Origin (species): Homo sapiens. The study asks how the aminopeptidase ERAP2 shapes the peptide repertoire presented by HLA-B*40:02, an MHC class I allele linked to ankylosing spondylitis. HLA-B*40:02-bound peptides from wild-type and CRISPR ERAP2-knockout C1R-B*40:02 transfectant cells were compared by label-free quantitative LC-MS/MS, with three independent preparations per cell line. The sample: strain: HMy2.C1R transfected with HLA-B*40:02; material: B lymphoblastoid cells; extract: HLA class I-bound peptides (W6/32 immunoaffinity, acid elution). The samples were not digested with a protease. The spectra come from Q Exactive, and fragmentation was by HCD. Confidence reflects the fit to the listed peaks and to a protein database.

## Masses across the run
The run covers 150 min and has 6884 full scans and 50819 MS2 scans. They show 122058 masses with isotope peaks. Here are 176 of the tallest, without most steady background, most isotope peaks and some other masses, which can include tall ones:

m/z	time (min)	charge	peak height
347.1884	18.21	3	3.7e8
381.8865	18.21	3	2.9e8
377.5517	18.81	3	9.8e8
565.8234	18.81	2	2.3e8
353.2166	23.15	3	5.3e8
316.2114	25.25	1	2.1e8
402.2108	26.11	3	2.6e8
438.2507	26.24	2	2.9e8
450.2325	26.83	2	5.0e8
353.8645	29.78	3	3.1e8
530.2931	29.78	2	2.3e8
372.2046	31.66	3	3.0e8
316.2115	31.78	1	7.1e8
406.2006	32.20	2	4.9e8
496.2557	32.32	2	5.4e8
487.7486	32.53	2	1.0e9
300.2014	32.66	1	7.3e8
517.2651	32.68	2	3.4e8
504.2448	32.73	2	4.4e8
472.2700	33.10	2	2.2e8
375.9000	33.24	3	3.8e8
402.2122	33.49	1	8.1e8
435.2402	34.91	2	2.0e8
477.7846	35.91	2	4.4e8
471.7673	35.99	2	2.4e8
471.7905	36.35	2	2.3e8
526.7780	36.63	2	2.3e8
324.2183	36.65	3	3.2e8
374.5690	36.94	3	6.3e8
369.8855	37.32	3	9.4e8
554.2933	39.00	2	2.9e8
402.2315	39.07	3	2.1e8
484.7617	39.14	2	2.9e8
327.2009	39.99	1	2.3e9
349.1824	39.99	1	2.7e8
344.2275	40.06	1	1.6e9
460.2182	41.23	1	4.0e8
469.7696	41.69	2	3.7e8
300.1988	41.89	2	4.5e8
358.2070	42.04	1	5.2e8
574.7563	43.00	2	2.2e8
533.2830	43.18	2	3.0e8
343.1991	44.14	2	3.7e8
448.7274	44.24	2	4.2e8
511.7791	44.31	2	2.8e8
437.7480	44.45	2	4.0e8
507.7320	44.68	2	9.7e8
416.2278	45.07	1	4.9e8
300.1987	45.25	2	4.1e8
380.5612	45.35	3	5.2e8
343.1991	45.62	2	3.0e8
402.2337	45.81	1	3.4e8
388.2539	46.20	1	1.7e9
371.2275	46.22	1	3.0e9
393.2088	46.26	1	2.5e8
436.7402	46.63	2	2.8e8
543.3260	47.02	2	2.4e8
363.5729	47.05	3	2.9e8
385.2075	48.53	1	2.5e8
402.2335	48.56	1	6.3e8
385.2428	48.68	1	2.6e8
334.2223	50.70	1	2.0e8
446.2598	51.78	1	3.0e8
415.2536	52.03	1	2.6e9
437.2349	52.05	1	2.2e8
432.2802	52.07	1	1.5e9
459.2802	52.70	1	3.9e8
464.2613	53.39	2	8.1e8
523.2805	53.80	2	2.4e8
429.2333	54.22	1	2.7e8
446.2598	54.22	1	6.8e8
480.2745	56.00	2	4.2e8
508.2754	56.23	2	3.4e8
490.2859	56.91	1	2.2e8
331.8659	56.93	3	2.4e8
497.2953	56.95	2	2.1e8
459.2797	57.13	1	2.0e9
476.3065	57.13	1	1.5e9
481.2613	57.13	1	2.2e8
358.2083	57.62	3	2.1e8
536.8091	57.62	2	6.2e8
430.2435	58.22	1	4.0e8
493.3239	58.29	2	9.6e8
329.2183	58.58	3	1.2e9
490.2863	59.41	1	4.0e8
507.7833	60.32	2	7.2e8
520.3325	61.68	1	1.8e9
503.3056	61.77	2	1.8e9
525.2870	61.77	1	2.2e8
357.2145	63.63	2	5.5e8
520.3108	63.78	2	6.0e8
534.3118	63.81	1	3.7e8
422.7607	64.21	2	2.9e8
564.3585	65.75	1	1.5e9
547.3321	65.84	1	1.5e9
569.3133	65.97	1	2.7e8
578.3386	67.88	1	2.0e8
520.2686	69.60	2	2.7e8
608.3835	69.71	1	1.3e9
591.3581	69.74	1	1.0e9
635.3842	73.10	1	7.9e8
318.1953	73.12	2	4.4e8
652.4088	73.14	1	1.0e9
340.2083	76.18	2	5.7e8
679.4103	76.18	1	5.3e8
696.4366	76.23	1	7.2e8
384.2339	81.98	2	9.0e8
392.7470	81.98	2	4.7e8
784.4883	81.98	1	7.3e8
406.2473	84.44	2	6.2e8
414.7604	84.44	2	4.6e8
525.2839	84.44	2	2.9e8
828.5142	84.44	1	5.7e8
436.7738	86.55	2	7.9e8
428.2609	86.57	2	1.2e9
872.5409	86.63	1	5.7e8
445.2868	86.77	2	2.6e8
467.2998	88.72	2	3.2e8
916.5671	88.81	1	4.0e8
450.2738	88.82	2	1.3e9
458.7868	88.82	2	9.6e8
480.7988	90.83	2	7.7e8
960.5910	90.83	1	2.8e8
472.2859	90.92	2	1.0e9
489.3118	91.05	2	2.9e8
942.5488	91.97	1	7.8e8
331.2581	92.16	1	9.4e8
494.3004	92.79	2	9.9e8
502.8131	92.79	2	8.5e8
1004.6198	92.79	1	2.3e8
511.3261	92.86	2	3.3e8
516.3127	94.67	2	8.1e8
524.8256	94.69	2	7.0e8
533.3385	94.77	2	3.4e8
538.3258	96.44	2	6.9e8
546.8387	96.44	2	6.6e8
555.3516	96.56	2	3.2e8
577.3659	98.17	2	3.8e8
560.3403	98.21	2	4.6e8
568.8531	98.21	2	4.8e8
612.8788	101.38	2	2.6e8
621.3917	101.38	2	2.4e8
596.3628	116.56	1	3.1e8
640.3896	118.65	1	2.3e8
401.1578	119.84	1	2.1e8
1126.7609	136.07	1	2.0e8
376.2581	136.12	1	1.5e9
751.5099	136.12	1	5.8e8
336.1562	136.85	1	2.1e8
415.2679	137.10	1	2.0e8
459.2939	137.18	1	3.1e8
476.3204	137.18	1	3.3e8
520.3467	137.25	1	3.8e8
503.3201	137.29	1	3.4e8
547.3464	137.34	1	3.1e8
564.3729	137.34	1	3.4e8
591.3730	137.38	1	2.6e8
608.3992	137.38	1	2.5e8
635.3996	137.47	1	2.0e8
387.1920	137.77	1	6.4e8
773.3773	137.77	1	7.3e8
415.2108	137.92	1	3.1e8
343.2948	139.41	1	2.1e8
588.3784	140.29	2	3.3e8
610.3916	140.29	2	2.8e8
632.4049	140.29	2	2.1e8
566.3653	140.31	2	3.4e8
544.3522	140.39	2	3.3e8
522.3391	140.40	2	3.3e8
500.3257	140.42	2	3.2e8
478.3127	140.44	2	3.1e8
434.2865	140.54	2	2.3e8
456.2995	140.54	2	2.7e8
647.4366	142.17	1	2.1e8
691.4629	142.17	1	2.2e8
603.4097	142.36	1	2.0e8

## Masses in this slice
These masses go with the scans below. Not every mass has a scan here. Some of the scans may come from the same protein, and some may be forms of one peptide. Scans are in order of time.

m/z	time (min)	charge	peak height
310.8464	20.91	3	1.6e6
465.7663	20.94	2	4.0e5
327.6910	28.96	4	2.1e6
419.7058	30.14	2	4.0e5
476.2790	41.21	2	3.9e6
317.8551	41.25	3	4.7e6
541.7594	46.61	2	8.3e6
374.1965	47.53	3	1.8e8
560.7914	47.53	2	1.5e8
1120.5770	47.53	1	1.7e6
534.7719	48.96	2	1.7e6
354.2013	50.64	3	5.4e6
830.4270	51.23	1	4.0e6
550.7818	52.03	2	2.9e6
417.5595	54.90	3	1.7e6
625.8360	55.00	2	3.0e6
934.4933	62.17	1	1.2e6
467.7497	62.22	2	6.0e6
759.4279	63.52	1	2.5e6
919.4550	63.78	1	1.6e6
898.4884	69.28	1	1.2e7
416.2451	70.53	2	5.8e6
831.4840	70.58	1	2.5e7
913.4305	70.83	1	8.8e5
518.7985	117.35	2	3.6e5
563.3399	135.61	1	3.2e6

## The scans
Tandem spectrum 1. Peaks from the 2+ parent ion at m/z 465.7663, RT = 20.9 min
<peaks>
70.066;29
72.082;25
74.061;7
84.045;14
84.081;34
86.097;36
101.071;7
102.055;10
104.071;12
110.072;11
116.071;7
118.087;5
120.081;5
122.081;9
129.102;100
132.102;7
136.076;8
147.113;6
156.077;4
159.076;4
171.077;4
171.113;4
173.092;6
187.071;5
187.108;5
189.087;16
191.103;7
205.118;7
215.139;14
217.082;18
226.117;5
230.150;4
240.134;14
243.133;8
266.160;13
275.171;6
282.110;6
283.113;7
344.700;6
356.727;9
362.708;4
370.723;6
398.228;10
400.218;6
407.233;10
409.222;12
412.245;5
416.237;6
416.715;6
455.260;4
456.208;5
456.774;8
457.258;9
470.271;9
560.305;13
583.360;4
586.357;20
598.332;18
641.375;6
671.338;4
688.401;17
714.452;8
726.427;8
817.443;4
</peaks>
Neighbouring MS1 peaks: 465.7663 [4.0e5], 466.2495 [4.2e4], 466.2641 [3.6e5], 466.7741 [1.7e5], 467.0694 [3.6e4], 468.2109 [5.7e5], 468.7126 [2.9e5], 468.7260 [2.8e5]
ID: SEKPQTKL
Assignment confidence: 0.65
Protein: Transcription factor E2-alpha (TCF3, P15923) (or a close relative), if the peptide is right
Fragment matches: 70.066 (imm. P); 74.061 (imm. T); 84.045 (imm. E-H2O); 84.081 (imm. K-NH3); 86.097 (imm. L/I); 101.071 (imm. Q); 102.055 (imm. E); 132.102 (y1); 189.087 (a2); 217.082 (b2); 400.218 (b7^2); 455.260 (int. KPQT); 457.258 (precursor-NH3^2); 586.357 (y5); 671.338 (b6); 714.452 (y6)

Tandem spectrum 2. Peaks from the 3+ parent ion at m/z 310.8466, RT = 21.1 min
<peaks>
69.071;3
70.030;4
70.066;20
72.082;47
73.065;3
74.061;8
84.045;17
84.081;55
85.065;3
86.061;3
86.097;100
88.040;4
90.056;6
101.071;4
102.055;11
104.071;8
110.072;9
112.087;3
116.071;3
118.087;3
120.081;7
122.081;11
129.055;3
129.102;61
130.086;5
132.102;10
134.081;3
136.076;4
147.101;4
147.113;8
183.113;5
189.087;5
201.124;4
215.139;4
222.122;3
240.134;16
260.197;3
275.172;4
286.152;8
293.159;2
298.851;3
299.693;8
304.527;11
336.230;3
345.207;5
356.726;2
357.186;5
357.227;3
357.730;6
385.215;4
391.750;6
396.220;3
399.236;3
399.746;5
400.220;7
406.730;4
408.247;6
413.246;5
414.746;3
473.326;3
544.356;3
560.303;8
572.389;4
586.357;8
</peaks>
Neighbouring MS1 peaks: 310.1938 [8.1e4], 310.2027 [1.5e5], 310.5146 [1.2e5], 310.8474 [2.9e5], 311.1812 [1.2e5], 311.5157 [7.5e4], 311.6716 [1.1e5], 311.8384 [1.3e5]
ID: SEKPQTKL
Assignment confidence: 0.90
Protein: Transcription factor E2-alpha (TCF3, P15923) (or a close relative)
Fragment matches: 70.066 (imm. P); 74.061 (imm. T); 84.045 (imm. E-H2O); 84.081 (imm. K-NH3); 86.097 (imm. L/I); 101.071 (imm. Q); 102.055 (imm. E); 132.102 (y1); 189.087 (a2); 260.197 (y2); 357.730 (y6^2); 400.220 (b7^2); 413.246 (y7-H2O^2); 586.357 (y5)

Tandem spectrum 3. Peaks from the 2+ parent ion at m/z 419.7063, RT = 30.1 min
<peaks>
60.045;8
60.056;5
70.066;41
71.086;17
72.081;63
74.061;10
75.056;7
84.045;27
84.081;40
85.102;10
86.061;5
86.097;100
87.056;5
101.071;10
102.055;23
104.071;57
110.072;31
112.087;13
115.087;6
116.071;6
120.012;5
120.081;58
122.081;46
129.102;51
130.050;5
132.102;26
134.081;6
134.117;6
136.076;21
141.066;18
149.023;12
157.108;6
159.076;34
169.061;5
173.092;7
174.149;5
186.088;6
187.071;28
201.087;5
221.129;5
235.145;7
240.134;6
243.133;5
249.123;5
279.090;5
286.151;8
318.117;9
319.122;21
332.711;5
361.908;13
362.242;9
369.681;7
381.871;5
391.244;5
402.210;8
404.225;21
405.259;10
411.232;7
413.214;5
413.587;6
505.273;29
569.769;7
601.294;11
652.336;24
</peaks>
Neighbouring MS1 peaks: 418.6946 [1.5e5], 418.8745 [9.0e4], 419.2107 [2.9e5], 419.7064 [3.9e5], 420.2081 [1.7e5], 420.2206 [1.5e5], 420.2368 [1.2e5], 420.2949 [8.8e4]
ID: GEFTSARA
Assignment confidence: 0.60
Protein: PALM2-AKAP2 fusion protein (PALM2AKAP2, Q9Y2D5), if the peptide is right
Fragment matches: 60.045 (imm. S); 74.061 (imm. T); 84.045 (imm. E-H2O); 102.055 (imm. E); 112.087 (imm. R-NH3); 120.081 (imm. F); 159.076 (a2); 169.061 (b2-H2O); 187.071 (b2); 404.225 (y4); 505.273 (y5); 652.336 (y6)

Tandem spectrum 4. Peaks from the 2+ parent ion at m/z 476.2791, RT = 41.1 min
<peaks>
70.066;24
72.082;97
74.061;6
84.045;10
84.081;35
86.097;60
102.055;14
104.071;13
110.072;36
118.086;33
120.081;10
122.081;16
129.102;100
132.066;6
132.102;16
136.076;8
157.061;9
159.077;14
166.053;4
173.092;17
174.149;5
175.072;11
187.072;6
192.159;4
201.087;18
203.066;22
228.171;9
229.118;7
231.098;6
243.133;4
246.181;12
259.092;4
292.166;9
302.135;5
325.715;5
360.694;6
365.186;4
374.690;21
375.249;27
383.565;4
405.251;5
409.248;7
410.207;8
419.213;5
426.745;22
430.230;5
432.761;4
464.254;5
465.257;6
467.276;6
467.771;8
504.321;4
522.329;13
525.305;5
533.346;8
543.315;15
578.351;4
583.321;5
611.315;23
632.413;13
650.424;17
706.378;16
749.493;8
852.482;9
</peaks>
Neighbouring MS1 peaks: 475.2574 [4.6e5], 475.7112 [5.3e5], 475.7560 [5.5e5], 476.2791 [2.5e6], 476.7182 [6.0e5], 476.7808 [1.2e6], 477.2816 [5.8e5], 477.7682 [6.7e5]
ID: SDVKIYKV
Assignment confidence: 0.99
Protein: Polyribonucleotide 5'-hydroxyl-kinase Clp1 (CLP1, Q92989)
Fragment matches: 72.082 (imm. V); 84.081 (imm. K-NH3); 86.097 (imm. L/I); 118.086 (y1); 136.076 (imm. Y); 175.072 (a2); 203.066 (b2); 228.171 (y2-H2O); 246.181 (y2); 292.166 (int. YK); 302.135 (b3); 325.715 (y5^2); 375.249 (y6^2); 405.251 (int. KIY); 409.248 (y3); 430.230 (b4); 432.761 (y7^2); 467.276 (precursor-H2O^2); 467.771 (precursor-NH3^2); 504.321 (y4-H2O); 522.329 (y4); 525.305 (b5-H2O); 533.346 (int. KIYK); 543.315 (b5); 650.424 (y5); 706.378 (b6); 749.493 (y6)

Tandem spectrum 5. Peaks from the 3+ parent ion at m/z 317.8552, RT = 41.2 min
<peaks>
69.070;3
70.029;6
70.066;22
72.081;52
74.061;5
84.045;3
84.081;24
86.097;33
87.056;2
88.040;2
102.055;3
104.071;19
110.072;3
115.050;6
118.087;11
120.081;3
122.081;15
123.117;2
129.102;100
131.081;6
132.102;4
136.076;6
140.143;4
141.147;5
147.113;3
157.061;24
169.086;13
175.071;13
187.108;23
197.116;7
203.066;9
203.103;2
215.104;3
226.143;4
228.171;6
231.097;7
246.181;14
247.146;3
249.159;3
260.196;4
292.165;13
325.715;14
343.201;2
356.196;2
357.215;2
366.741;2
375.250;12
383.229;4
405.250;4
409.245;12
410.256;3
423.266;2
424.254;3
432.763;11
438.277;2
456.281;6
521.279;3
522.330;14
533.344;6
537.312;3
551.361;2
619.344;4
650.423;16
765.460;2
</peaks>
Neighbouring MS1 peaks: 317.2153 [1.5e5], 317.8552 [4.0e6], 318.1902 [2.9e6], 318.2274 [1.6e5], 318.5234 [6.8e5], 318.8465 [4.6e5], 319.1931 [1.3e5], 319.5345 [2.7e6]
Same neutral mass as scan 4, at another charge and at about the same time. Shared peaks include that scan's y1, y2, y3, y4, y5, y5^2, y6^2 and y7^2.
ID: SDVKIYKV
Assignment confidence: 0.99
Protein: Polyribonucleotide 5'-hydroxyl-kinase Clp1 (CLP1, Q92989)
Fragment matches: 72.081 (imm. V); 84.081 (imm. K-NH3); 86.097 (imm. L/I); 88.040 (imm. D); 118.087 (y1); 136.076 (imm. Y); 175.071 (a2); 203.066 (b2); 228.171 (y2-H2O); 246.181 (y2); 325.715 (y5^2); 366.741 (y6-NH3^2); 375.250 (y6^2); 405.250 (int. KIY); 409.245 (y3); 424.254 (y7-NH3^2); 432.763 (y7^2); 456.281 (int. DVKI); 522.330 (y4); 533.344 (int. KIYK); 650.423 (y5)

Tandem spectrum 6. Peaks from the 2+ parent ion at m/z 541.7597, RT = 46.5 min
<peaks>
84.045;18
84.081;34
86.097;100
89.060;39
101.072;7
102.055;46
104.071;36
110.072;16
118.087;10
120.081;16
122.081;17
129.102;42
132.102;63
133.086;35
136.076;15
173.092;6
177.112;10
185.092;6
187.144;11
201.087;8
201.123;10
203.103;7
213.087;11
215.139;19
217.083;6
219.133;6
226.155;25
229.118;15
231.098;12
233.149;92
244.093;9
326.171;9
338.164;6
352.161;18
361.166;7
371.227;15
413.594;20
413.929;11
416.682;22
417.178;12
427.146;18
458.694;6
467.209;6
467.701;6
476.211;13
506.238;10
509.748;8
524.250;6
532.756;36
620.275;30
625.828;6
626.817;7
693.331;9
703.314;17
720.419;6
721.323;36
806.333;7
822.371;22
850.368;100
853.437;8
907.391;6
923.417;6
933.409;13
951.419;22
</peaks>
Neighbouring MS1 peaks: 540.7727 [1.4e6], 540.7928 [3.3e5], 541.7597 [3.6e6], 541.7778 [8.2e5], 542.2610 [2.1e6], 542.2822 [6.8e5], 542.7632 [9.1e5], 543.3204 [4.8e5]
ID: RDFSNTETL
Assignment confidence: 0.90
Protein: Ubiquitin carboxyl-terminal hydrolase 46 (USP46, P62068)
Fragment matches: 84.045 (imm. E-H2O); 86.097 (imm. L/I); 102.055 (imm. E); 120.081 (imm. F); 132.102 (y1); 203.103 (int. TE-CO); 213.087 (int. TE-H2O); 215.139 (y2-H2O); 231.098 (int. TE); 233.149 (y2); 352.161 (b6-H2O^2); 361.166 (b6^2); 416.682 (b7-H2O^2); 417.178 (b7-NH3^2); 467.209 (b8-H2O^2); 467.701 (b8-NH3^2); 476.211 (b8^2); 506.238 (b4); 532.756 (precursor-H2O^2); 620.275 (b5); 693.331 (a6); 703.314 (b6-H2O); 721.323 (b6); 822.371 (a7); 850.368 (b7); 923.417 (a8); 933.409 (b8-H2O); 951.419 (b8)

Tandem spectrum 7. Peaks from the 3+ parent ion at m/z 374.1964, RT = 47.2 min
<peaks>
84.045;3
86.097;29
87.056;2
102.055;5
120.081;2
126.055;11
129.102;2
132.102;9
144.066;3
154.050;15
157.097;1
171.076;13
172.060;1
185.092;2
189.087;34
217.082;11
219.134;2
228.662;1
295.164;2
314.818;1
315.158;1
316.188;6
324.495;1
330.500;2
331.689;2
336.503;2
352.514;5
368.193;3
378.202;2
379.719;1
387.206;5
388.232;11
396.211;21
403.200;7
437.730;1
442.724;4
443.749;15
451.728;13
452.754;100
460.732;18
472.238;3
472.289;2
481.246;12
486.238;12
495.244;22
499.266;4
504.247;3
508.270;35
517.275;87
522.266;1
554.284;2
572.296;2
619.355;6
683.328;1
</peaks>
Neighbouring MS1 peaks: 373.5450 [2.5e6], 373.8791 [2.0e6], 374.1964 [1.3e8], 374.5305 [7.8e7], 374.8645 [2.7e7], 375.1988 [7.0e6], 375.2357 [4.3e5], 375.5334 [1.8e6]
ID: SEERFRPSL
Assignment confidence: 0.99
Protein: Catenin alpha-1 (CTNNA1, P35221)
Fragment matches: 84.045 (imm. E-H2O); 86.097 (imm. L/I); 102.055 (imm. E); 120.081 (imm. F); 132.102 (y1); 157.097 (int. PS-CO); 185.092 (int. PS); 189.087 (a2); 217.082 (b2); 219.134 (y2); 316.188 (y3); 368.193 (precursor-H2O^3); 379.719 (y6-NH3^2); 388.232 (y6^2); 403.200 (b6^2); 442.724 (b7-H2O^2); 443.749 (y7-H2O^2); 451.728 (b7^2); 452.754 (y7^2); 472.289 (y4); 486.238 (b8-H2O^2); 495.244 (b8^2); 508.270 (y8-H2O^2); 517.275 (y8^2); 619.355 (y5)

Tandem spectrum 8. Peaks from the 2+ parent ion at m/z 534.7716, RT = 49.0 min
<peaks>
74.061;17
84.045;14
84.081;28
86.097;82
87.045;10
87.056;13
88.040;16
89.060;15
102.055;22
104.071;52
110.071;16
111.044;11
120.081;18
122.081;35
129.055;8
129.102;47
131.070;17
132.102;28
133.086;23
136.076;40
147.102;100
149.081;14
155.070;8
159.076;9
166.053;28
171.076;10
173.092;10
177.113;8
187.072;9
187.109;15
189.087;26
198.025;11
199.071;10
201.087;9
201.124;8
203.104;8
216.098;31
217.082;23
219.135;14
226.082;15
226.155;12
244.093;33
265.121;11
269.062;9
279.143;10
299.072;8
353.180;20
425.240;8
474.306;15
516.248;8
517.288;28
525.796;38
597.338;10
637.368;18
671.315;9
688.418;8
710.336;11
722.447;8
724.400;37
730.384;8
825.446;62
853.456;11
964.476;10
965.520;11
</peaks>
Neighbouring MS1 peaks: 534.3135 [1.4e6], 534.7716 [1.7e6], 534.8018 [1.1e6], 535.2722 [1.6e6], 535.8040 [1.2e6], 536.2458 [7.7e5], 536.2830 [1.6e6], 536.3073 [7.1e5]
ID: NETSYSRVL
Assignment confidence: 0.99
Protein: DDB1- and CUL4-associated factor 12 (DCAF12, Q5T6F0)
Fragment matches: 74.061 (imm. T); 84.045 (imm. E-H2O); 86.097 (imm. L/I); 87.056 (a1); 102.055 (imm. E); 132.102 (y1); 136.076 (imm. Y); 216.098 (a2); 226.082 (b2-H2O); 244.093 (b2); 474.306 (y4); 637.368 (y5); 724.400 (y6); 825.446 (y7)

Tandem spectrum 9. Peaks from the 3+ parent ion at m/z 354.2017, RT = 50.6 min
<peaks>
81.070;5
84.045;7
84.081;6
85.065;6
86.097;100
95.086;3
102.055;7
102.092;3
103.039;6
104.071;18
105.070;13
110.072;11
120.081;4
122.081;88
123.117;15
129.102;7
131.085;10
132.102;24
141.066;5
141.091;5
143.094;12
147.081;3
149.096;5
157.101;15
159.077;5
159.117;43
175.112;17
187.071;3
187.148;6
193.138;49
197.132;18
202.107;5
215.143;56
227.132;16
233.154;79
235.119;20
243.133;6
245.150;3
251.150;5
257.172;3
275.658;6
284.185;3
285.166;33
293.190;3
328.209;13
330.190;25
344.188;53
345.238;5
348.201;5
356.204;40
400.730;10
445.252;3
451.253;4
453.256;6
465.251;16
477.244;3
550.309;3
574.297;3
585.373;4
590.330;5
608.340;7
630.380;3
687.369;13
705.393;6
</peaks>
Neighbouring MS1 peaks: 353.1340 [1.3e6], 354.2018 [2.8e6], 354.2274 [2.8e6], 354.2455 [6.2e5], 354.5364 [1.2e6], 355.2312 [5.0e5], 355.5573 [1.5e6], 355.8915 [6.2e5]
ID: RQAPPHIEL
Assignment confidence: 0.99
Protein: PALM2-AKAP2 fusion protein (PALM2AKAP2, Q9Y2D5)
Fragment matches: 84.045 (imm. E-H2O); 86.097 (imm. L/I); 102.055 (imm. E); 110.072 (imm. H); 132.102 (y1); 227.132 (b4^2); 243.133 (y2-H2O); 257.172 (a2); 275.658 (b5^2); 285.166 (b2); 328.209 (a3); 344.188 (b6^2); 348.201 (precursor-H2O^3); 356.204 (b3); 400.730 (b7^2); 445.252 (int. PPHI); 453.256 (b4); 465.251 (b8^2); 477.244 (int. PHIE); 550.309 (b5); 574.297 (int. PPHIE); 590.330 (y5-H2O); 608.340 (y5); 687.369 (b6); 705.393 (y6)

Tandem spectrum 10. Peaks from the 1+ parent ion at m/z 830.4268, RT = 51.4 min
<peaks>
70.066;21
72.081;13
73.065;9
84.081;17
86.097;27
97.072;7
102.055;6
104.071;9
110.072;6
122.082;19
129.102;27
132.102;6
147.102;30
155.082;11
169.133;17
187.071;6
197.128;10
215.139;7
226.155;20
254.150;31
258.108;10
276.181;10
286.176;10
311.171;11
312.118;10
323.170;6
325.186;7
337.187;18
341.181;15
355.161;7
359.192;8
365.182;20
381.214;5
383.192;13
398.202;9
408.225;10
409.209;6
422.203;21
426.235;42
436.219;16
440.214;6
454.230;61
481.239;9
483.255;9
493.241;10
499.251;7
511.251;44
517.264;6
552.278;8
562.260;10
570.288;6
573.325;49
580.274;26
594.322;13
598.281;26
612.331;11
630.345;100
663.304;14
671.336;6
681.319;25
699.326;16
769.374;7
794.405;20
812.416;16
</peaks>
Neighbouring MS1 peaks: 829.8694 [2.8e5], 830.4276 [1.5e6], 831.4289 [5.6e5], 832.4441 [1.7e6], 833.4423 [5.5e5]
ID: AEGPVGSTL
Assignment confidence: 0.99
Protein: Caskin-2 (CASKIN2, Q8WXE0)
Fragment matches: 70.066 (imm. P); 72.081 (imm. V); 86.097 (imm. L/I); 102.055 (imm. E); 132.102 (y1); 155.082 (int. GP); 169.133 (int. PV-CO); 187.071 (int. EG); 197.128 (int. PV); 215.139 (y2-H2O); 254.150 (int. GPV); 258.108 (b3); 311.171 (int. GPVG); 341.181 (int. PVGS); 355.161 (b4); 359.192 (y4-H2O); 383.192 (int. EGPV); 426.235 (a5); 436.219 (b5-H2O); 454.230 (b5); 483.255 (a6); 493.241 (b6-H2O); 511.251 (b6); 570.288 (a7); 573.325 (y6); 580.274 (b7-H2O); 598.281 (b7); 612.331 (y7-H2O); 630.345 (y7); 671.336 (a8); 681.319 (b8-H2O); 699.326 (b8); 812.416 (precursor-H2O)

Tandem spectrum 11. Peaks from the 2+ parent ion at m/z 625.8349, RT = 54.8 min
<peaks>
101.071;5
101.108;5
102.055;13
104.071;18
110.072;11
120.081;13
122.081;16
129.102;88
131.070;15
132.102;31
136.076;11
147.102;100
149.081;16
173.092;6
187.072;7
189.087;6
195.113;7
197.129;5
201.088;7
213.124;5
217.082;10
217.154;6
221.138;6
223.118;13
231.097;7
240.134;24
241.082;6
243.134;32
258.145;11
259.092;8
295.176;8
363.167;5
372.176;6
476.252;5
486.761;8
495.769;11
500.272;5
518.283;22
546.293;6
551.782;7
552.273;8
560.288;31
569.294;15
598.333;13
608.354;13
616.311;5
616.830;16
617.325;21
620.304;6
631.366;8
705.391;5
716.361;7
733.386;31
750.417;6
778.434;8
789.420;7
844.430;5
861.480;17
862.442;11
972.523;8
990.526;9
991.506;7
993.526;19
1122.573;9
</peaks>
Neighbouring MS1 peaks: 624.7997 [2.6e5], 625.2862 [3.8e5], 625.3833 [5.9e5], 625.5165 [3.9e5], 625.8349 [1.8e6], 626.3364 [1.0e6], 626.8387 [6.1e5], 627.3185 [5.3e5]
ID: KESQFLKEEL
Assignment confidence: 0.99
Protein: Catenin alpha-1 (CTNNA1, P35221)
Fragment matches: 101.071 (imm. Q); 101.108 (a1); 102.055 (imm. E); 120.081 (imm. F); 132.102 (y1); 189.087 (int. ES-CO); 217.082 (int. ES); 231.097 (int. EE-CO); 240.134 (b2-H2O); 241.082 (int. EE-H2O); 243.134 (y2-H2O); 258.145 (b2); 259.092 (int. EE); 363.167 (int. SQF); 372.176 (y3-H2O); 476.252 (int. SQFL); 486.761 (b8-H2O^2); 495.769 (b8^2); 500.272 (y4-H2O); 518.283 (y4); 560.288 (b9^2); 616.830 (precursor-H2O^2); 617.325 (precursor-NH3^2); 620.304 (b5); 631.366 (y5); 705.391 (a6); 716.361 (b6-NH3); 733.386 (b6); 778.434 (y6); 861.480 (b7); 972.523 (b8-H2O); 990.526 (b8); 993.526 (y8); 1122.573 (y9)

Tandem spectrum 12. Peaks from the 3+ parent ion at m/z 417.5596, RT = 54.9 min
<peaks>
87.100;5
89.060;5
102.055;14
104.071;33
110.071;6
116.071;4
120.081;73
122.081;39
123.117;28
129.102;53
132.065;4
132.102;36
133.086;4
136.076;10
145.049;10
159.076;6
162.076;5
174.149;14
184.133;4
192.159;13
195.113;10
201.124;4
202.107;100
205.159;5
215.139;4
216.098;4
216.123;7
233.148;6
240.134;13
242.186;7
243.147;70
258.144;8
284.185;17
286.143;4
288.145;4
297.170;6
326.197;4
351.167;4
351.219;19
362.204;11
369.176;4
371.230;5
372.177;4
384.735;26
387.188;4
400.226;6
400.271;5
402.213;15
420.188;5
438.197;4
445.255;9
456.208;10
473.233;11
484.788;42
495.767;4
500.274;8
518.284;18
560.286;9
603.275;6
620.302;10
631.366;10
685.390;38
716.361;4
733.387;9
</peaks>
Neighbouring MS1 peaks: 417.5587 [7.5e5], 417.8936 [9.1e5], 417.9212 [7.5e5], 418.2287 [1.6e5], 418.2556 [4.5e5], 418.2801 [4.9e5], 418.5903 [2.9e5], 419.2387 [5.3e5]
Same neutral mass as scan 11, at another charge and at about the same time. Recurring here: scan 11's b2, b5, b6, b8^2, b9^2, y1, y4 and y5.
ID: KESQFLKEEL
Assignment confidence: 0.99
Protein: Catenin alpha-1 (CTNNA1, P35221)
Fragment matches: 102.055 (imm. E); 120.081 (imm. F); 132.102 (y1); 240.134 (b2-H2O); 258.144 (b2); 369.176 (int. KEE-H2O); 371.230 (int. LKE); 372.177 (y3-H2O); 387.188 (int. KEE); 456.208 (b4-NH3); 473.233 (b4); 495.767 (b8^2); 500.274 (y4-H2O); 518.284 (y4); 560.286 (b9^2); 603.275 (b5-NH3); 620.302 (b5); 631.366 (y5); 716.361 (b6-NH3); 733.387 (b6)

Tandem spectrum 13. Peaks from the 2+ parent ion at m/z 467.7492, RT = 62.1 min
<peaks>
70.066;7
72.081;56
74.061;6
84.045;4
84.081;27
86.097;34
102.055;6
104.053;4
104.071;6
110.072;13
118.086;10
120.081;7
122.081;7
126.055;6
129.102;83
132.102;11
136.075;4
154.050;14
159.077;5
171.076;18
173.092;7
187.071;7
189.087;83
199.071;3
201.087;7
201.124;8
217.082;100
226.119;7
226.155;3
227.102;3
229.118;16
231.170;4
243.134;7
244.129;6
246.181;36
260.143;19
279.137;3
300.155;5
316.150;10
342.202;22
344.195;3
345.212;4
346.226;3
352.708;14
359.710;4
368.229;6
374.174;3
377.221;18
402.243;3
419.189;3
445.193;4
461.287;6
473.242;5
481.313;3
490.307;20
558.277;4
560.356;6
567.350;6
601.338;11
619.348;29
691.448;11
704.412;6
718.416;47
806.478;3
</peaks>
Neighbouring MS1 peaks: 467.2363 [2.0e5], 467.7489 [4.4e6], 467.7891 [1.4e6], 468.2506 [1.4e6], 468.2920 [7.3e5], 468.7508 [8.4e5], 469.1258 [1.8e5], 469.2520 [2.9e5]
ID: SEVELMKV
Assignment confidence: 0.99
Protein: Ornithine decarboxylase (ODC1, P11926)
Fragment matches: 72.081 (imm. V); 84.045 (imm. E-H2O); 84.081 (imm. K-NH3); 86.097 (imm. L/I); 102.055 (imm. E); 104.053 (imm. M); 118.086 (y1); 189.087 (a2); 199.071 (b2-H2O); 201.124 (int. EV-CO); 217.082 (b2); 229.118 (int. EV); 243.134 (int. EL); 246.181 (y2); 260.143 (int. MK); 316.150 (b3); 342.202 (int. VEL); 359.710 (y6^2); 374.174 (int. ELM); 377.221 (y3); 445.193 (b4); 473.242 (int. VELM); 490.307 (y4); 558.277 (b5); 601.338 (y5-H2O); 619.348 (y5); 718.416 (y6)

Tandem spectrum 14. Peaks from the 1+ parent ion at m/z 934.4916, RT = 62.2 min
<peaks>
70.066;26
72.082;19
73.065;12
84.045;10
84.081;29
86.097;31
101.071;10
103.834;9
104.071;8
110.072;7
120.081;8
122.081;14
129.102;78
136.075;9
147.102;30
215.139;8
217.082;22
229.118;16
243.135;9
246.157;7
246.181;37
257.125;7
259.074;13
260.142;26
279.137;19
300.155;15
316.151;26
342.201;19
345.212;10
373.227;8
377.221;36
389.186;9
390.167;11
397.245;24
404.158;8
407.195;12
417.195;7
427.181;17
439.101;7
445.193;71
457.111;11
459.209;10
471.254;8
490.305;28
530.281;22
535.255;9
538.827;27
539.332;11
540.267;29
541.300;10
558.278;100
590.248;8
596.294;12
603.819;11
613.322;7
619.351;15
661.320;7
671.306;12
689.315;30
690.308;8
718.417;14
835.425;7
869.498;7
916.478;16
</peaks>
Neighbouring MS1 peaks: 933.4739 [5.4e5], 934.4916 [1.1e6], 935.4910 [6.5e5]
Same neutral mass as scan 13, at another charge and at about the same time. The peaks in common include that scan's b3, b4, b5, y2, y3, y4, y5 and y6.
ID: SEVELMKV
Assignment confidence: 0.99
Protein: Ornithine decarboxylase (ODC1, P11926)
Fragment matches: 72.082 (imm. V); 84.045 (imm. E-H2O); 84.081 (imm. K-NH3); 86.097 (imm. L/I); 215.139 (int. EL-CO); 217.082 (b2); 229.118 (int. EV); 243.135 (int. EL); 246.181 (y2); 260.142 (int. MK); 316.151 (b3); 342.201 (int. VEL); 373.227 (int. LMK); 377.221 (y3); 417.195 (a4); 427.181 (b4-H2O); 445.193 (b4); 490.305 (y4); 530.281 (a5); 540.267 (b5-H2O); 558.278 (b5); 619.351 (y5); 661.320 (a6); 671.306 (b6-H2O); 689.315 (b6); 718.417 (y6); 916.478 (precursor-H2O)

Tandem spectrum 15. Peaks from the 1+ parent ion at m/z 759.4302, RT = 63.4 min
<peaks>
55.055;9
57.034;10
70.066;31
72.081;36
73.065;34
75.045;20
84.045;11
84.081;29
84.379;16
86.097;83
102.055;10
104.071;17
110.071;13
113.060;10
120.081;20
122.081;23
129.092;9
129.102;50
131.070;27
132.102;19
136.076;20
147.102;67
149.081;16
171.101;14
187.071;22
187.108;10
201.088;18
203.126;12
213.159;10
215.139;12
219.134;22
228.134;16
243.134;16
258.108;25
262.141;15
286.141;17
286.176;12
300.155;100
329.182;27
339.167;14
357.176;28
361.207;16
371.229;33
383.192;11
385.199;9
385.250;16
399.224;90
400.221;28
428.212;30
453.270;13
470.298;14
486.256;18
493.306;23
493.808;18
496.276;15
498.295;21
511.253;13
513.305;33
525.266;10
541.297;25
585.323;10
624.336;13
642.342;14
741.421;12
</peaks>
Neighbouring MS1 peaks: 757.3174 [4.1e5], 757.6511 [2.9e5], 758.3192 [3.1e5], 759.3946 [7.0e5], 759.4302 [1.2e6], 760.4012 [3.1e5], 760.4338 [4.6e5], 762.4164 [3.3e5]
ID: GELVVSGV
Assignment confidence: 0.90
Protein: Catenin alpha-1 (CTNNA1, P35221)
Fragment matches: 72.081 (imm. V); 84.045 (imm. E-H2O); 86.097 (imm. L/I); 102.055 (imm. E); 187.071 (b2); 262.141 (y3); 286.176 (int. VVS); 300.155 (b3); 361.207 (y4); 371.229 (a4); 399.224 (b4); 470.298 (a5); 498.295 (b5); 585.323 (b6); 624.336 (b7-H2O); 642.342 (b7)

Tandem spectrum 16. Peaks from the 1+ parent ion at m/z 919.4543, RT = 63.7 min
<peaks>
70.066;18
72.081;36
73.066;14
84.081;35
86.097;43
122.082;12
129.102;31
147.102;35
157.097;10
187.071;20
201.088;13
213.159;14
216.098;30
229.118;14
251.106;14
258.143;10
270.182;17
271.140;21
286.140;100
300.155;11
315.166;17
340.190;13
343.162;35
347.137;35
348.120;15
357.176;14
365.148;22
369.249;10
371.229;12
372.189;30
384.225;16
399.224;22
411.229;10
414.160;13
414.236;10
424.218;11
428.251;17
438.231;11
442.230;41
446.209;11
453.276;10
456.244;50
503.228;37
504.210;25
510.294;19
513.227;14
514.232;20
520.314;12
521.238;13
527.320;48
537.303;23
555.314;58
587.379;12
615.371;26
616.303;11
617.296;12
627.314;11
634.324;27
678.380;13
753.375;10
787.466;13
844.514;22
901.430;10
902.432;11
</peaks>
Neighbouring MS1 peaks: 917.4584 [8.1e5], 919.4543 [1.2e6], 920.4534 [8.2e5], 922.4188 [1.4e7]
ID: GEVIGVNTM
Assignment confidence: 0.99
Protein: Serine protease HTRA2, mitochondrial (HTRA2, O43464)
Fragment matches: 72.081 (imm. V); 86.097 (imm. L/I); 129.102 (int. GV-CO); 157.097 (int. GV); 187.071 (b2); 213.159 (int. VI); 216.098 (int. NT); 229.118 (int. EV); 251.106 (y2); 258.143 (a3); 270.182 (int. VIG); 271.140 (int. GVN); 286.140 (b3); 315.166 (int. VNT); 347.137 (y3-H2O); 365.148 (y3); 369.249 (int. VIGV); 371.229 (a4); 372.189 (int. GVNT); 384.225 (int. IGVN); 399.224 (b4); 428.251 (a5); 438.231 (b5-H2O); 446.209 (y4-H2O); 456.244 (b5); 503.228 (y5-H2O); 504.210 (y5-NH3); 521.238 (y5); 527.320 (a6); 537.303 (b6-H2O); 555.314 (b6); 617.296 (y6-NH3); 634.324 (y6); 753.375 (b8-NH3); 902.432 (precursor-NH3)

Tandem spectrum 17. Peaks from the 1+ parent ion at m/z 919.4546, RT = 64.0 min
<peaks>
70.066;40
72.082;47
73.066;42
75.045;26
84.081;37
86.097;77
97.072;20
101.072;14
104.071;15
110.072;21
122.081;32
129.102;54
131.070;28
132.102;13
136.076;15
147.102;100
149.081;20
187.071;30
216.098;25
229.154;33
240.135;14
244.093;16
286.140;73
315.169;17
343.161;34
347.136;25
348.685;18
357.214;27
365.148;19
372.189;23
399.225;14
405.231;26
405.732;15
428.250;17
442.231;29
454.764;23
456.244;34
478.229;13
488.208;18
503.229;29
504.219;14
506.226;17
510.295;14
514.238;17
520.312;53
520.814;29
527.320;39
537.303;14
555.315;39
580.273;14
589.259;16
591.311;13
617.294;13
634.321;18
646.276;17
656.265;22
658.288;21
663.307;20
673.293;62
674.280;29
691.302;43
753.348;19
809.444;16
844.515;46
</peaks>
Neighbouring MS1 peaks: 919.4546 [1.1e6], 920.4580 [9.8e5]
Same precursor as scan 16 and at about the same time. Recurring here: scan 16's b2, b3, b4, b5, b6, y3 and y6.
ID: GEVIGVNTM
Assignment confidence: 0.99
Protein: Serine protease HTRA2, mitochondrial (HTRA2, O43464)
Fragment matches: 72.082 (imm. V); 86.097 (imm. L/I); 187.071 (b2); 286.140 (b3); 315.169 (int. VNT); 347.136 (y3-H2O); 365.148 (y3); 372.189 (int. GVNT); 399.225 (b4); 428.250 (a5); 456.244 (b5); 503.229 (y5-H2O); 527.320 (a6); 537.303 (b6-H2O); 555.315 (b6); 617.294 (y6-NH3); 634.321 (y6)

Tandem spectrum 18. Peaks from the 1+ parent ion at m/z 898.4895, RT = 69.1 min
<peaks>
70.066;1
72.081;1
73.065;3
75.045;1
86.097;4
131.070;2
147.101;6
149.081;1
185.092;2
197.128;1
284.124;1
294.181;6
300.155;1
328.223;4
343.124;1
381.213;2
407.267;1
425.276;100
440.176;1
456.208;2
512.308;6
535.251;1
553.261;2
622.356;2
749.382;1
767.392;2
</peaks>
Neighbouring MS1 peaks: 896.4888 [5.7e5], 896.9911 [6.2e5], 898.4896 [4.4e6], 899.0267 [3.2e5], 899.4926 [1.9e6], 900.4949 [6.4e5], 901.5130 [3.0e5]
ID: ELGSSPPVL
Assignment confidence: 0.45
Alternatives: ADISSPPVL, probability 0.45
Fragment matches (top candidate): 70.066 (imm. P); 72.081 (imm. V); 86.097 (imm. L/I); 185.092 (int. SP); 197.128 (int. PV); 294.181 (int. PPV); 300.155 (b3); 328.223 (y3); 381.213 (int. SPPV); 407.267 (y4-H2O); 425.276 (y4); 456.208 (b5-H2O); 512.308 (y5); 553.261 (b6-H2O); 749.382 (b8-H2O); 767.392 (b8)

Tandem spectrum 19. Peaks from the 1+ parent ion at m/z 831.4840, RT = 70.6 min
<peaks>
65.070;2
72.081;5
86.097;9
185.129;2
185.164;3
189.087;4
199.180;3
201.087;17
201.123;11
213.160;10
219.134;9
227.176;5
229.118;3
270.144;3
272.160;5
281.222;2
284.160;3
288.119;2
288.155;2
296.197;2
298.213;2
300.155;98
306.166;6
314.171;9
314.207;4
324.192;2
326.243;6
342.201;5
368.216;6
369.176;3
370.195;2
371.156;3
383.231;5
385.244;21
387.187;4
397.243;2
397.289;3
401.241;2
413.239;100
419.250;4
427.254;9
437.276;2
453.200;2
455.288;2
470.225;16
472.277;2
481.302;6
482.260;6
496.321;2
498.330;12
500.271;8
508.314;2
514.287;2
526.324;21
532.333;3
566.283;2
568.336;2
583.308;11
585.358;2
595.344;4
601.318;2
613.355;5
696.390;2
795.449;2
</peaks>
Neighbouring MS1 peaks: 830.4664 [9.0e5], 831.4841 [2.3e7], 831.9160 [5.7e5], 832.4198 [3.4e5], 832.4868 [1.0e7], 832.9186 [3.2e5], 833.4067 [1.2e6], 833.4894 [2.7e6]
ID: AEVLISTV
Assignment confidence: 0.70
Alternatives: DLALLSIS, probability 0.15; LDLAISTV, probability 0.10
Protein: Methionine--tRNA ligase, cytoplasmic (MARS1, P56192), if the peptide is right
Fragment matches (top candidate): 72.081 (imm. V); 86.097 (imm. L/I); 185.164 (int. VL-CO); 189.087 (int. ST); 199.180 (int. LI-CO); 201.087 (b2); 201.123 (y2-H2O); 213.160 (int. VL); 219.134 (y2); 227.176 (int. LI); 229.118 (int. EV); 272.160 (a3); 288.155 (y3-H2O); 296.197 (int. LIS-H2O); 300.155 (b3); 306.166 (y3); 314.207 (int. LIS); 324.192 (int. EVL-H2O); 326.243 (int. VLI); 342.201 (int. EVL); 385.244 (a4); 401.241 (y4-H2O); 413.239 (b4); 419.250 (y4); 455.288 (int. EVLI); 498.330 (a5); 508.314 (b5-H2O); 526.324 (b5); 532.333 (y5); 585.358 (a6); 595.344 (b6-H2O); 613.355 (b6); 696.390 (b7-H2O)

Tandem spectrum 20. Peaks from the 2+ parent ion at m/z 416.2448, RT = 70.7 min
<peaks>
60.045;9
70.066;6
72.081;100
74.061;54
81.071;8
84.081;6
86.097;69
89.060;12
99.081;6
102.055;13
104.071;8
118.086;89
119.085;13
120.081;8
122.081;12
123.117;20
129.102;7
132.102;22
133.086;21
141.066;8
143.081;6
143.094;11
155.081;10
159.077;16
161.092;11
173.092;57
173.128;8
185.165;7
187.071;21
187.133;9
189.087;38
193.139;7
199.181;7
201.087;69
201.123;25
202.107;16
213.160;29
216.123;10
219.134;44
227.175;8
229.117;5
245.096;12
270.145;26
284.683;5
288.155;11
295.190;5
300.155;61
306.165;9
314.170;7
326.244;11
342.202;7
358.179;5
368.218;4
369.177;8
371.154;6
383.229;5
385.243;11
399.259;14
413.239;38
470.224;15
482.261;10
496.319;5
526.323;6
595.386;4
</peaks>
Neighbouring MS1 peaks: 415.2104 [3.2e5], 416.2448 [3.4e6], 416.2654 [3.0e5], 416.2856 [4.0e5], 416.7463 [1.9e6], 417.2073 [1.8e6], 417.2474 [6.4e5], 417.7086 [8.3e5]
ID: AEVLISTV
Assignment confidence: 0.75
Alternatives: LLDALSTV, probability 0.15
Protein: Methionine--tRNA ligase, cytoplasmic (MARS1, P56192), if the peptide is right
Fragment matches (top candidate): 60.045 (imm. S); 72.081 (imm. V); 74.061 (imm. T); 86.097 (imm. L/I); 102.055 (imm. E); 118.086 (y1); 161.092 (int. ST-CO); 173.092 (a2); 185.165 (int. VL-CO); 189.087 (int. ST); 199.181 (int. LI-CO); 201.087 (b2); 201.123 (y2-H2O); 213.160 (int. VL); 219.134 (y2); 227.175 (int. LI); 229.117 (int. EV); 288.155 (y3-H2O); 300.155 (b3); 306.165 (y3); 326.244 (int. VLI); 342.202 (int. EVL); 385.243 (a4); 413.239 (b4); 526.323 (b5)

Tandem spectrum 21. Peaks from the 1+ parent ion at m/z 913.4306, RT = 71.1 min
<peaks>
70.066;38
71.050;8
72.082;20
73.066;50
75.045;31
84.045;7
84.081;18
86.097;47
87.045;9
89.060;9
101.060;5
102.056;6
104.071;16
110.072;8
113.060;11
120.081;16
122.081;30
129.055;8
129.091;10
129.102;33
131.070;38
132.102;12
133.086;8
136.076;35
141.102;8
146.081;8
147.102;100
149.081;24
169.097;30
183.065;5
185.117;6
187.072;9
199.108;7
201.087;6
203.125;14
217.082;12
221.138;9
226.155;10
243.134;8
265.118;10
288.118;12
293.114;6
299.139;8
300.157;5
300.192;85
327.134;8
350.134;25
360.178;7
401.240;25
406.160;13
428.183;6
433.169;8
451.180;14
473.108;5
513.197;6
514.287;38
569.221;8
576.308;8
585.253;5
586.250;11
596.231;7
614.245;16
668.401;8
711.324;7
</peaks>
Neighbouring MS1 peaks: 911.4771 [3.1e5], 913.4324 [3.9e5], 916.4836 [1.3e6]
ID: GEYYTPAL
Assignment confidence: 0.95
Protein: A-kinase anchor protein 9 (AKAP9, Q99996)
Fragment matches: 70.066 (imm. P); 84.045 (imm. E-H2O); 86.097 (imm. L/I); 102.056 (imm. E); 132.102 (y1); 136.076 (imm. Y); 187.072 (b2); 300.192 (y3); 350.134 (b3); 401.240 (y4); 428.183 (int. YYT); 513.197 (b4); 586.250 (a5); 596.231 (b5-H2O); 614.245 (b5)

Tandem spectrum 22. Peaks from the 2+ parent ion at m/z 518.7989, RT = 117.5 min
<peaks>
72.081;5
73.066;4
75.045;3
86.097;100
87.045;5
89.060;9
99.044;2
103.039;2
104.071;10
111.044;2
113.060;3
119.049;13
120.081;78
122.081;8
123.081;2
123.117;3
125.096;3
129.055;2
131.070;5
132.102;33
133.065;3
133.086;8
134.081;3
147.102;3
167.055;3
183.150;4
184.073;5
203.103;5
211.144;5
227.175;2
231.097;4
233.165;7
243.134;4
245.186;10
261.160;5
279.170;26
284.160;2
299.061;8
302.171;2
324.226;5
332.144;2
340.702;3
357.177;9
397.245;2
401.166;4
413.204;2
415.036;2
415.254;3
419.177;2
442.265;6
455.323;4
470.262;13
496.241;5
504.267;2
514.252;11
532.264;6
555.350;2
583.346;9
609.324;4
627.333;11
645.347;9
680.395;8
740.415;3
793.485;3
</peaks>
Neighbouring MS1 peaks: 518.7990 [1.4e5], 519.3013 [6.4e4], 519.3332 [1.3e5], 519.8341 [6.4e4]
ID: TETSIILFL
Assignment confidence: 0.99
Protein: Guanine nucleotide-binding protein G(i) subunit alpha-3 (GNAI3, P08754)
Fragment matches: 86.097 (imm. L/I); 120.081 (imm. F); 132.102 (y1); 203.103 (a2); 227.175 (int. II); 231.097 (b2); 261.160 (y2-H2O); 279.170 (y2); 284.160 (int. TSI-H2O); 302.171 (int. TSI); 332.144 (b3); 401.166 (b4-H2O); 415.254 (int. TSII); 419.177 (b4); 504.267 (a5); 514.252 (b5-H2O); 532.264 (b5); 627.333 (b6-H2O); 645.347 (b6); 740.415 (b7-H2O)

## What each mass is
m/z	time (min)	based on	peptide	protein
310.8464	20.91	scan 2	SEKPQTKL	TCF3 (or a close relative)
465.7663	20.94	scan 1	SEKPQTKL (uncertain)	TCF3 (or a close relative), if the peptide is right
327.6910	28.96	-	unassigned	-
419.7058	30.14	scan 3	GEFTSARA (uncertain)	PALM2AKAP2, if the peptide is right
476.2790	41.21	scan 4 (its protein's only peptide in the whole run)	SDVKIYKV	CLP1 (rests on one peptide)
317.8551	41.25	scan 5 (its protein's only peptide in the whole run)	SDVKIYKV	CLP1 (rests on one peptide)
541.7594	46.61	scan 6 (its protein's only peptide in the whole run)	RDFSNTETL	USP46 (rests on one peptide)
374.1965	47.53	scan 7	SEERFRPSL	CTNNA1
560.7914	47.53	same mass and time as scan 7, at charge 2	SEERFRPSL	CTNNA1
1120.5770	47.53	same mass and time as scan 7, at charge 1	SEERFRPSL	CTNNA1
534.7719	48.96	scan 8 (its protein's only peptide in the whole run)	NETSYSRVL	DCAF12 (rests on one peptide)
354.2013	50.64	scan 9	RQAPPHIEL	PALM2AKAP2
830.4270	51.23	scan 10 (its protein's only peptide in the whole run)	AEGPVGSTL	CASKIN2 (rests on one peptide)
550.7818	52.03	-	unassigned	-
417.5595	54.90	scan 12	KESQFLKEEL	CTNNA1
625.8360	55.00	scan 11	KESQFLKEEL	CTNNA1
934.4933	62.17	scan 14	SEVELMKV	ODC1
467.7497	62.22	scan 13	SEVELMKV	ODC1
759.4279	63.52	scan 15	GELVVSGV	CTNNA1
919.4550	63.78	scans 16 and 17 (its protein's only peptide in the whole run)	GEVIGVNTM	HTRA2 (rests on one peptide)
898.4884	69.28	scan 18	ELGSSPPVL (only a guess)	-
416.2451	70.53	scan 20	AEVLISTV (uncertain)	MARS1, if the peptide is right
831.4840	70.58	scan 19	AEVLISTV (uncertain)	MARS1, if the peptide is right
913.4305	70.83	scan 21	GEYYTPAL	AKAP9
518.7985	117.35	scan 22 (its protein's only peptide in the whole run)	TETSIILFL	GNAI3 (rests on one peptide)
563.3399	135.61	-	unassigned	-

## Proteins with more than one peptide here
- Scans 7, 11, 12 and 15: 3 peptides of Catenin alpha-1 (CTNNA1, P35221). These scans cover residues 81-90, 297-305 and 805-812 of its 906 residues.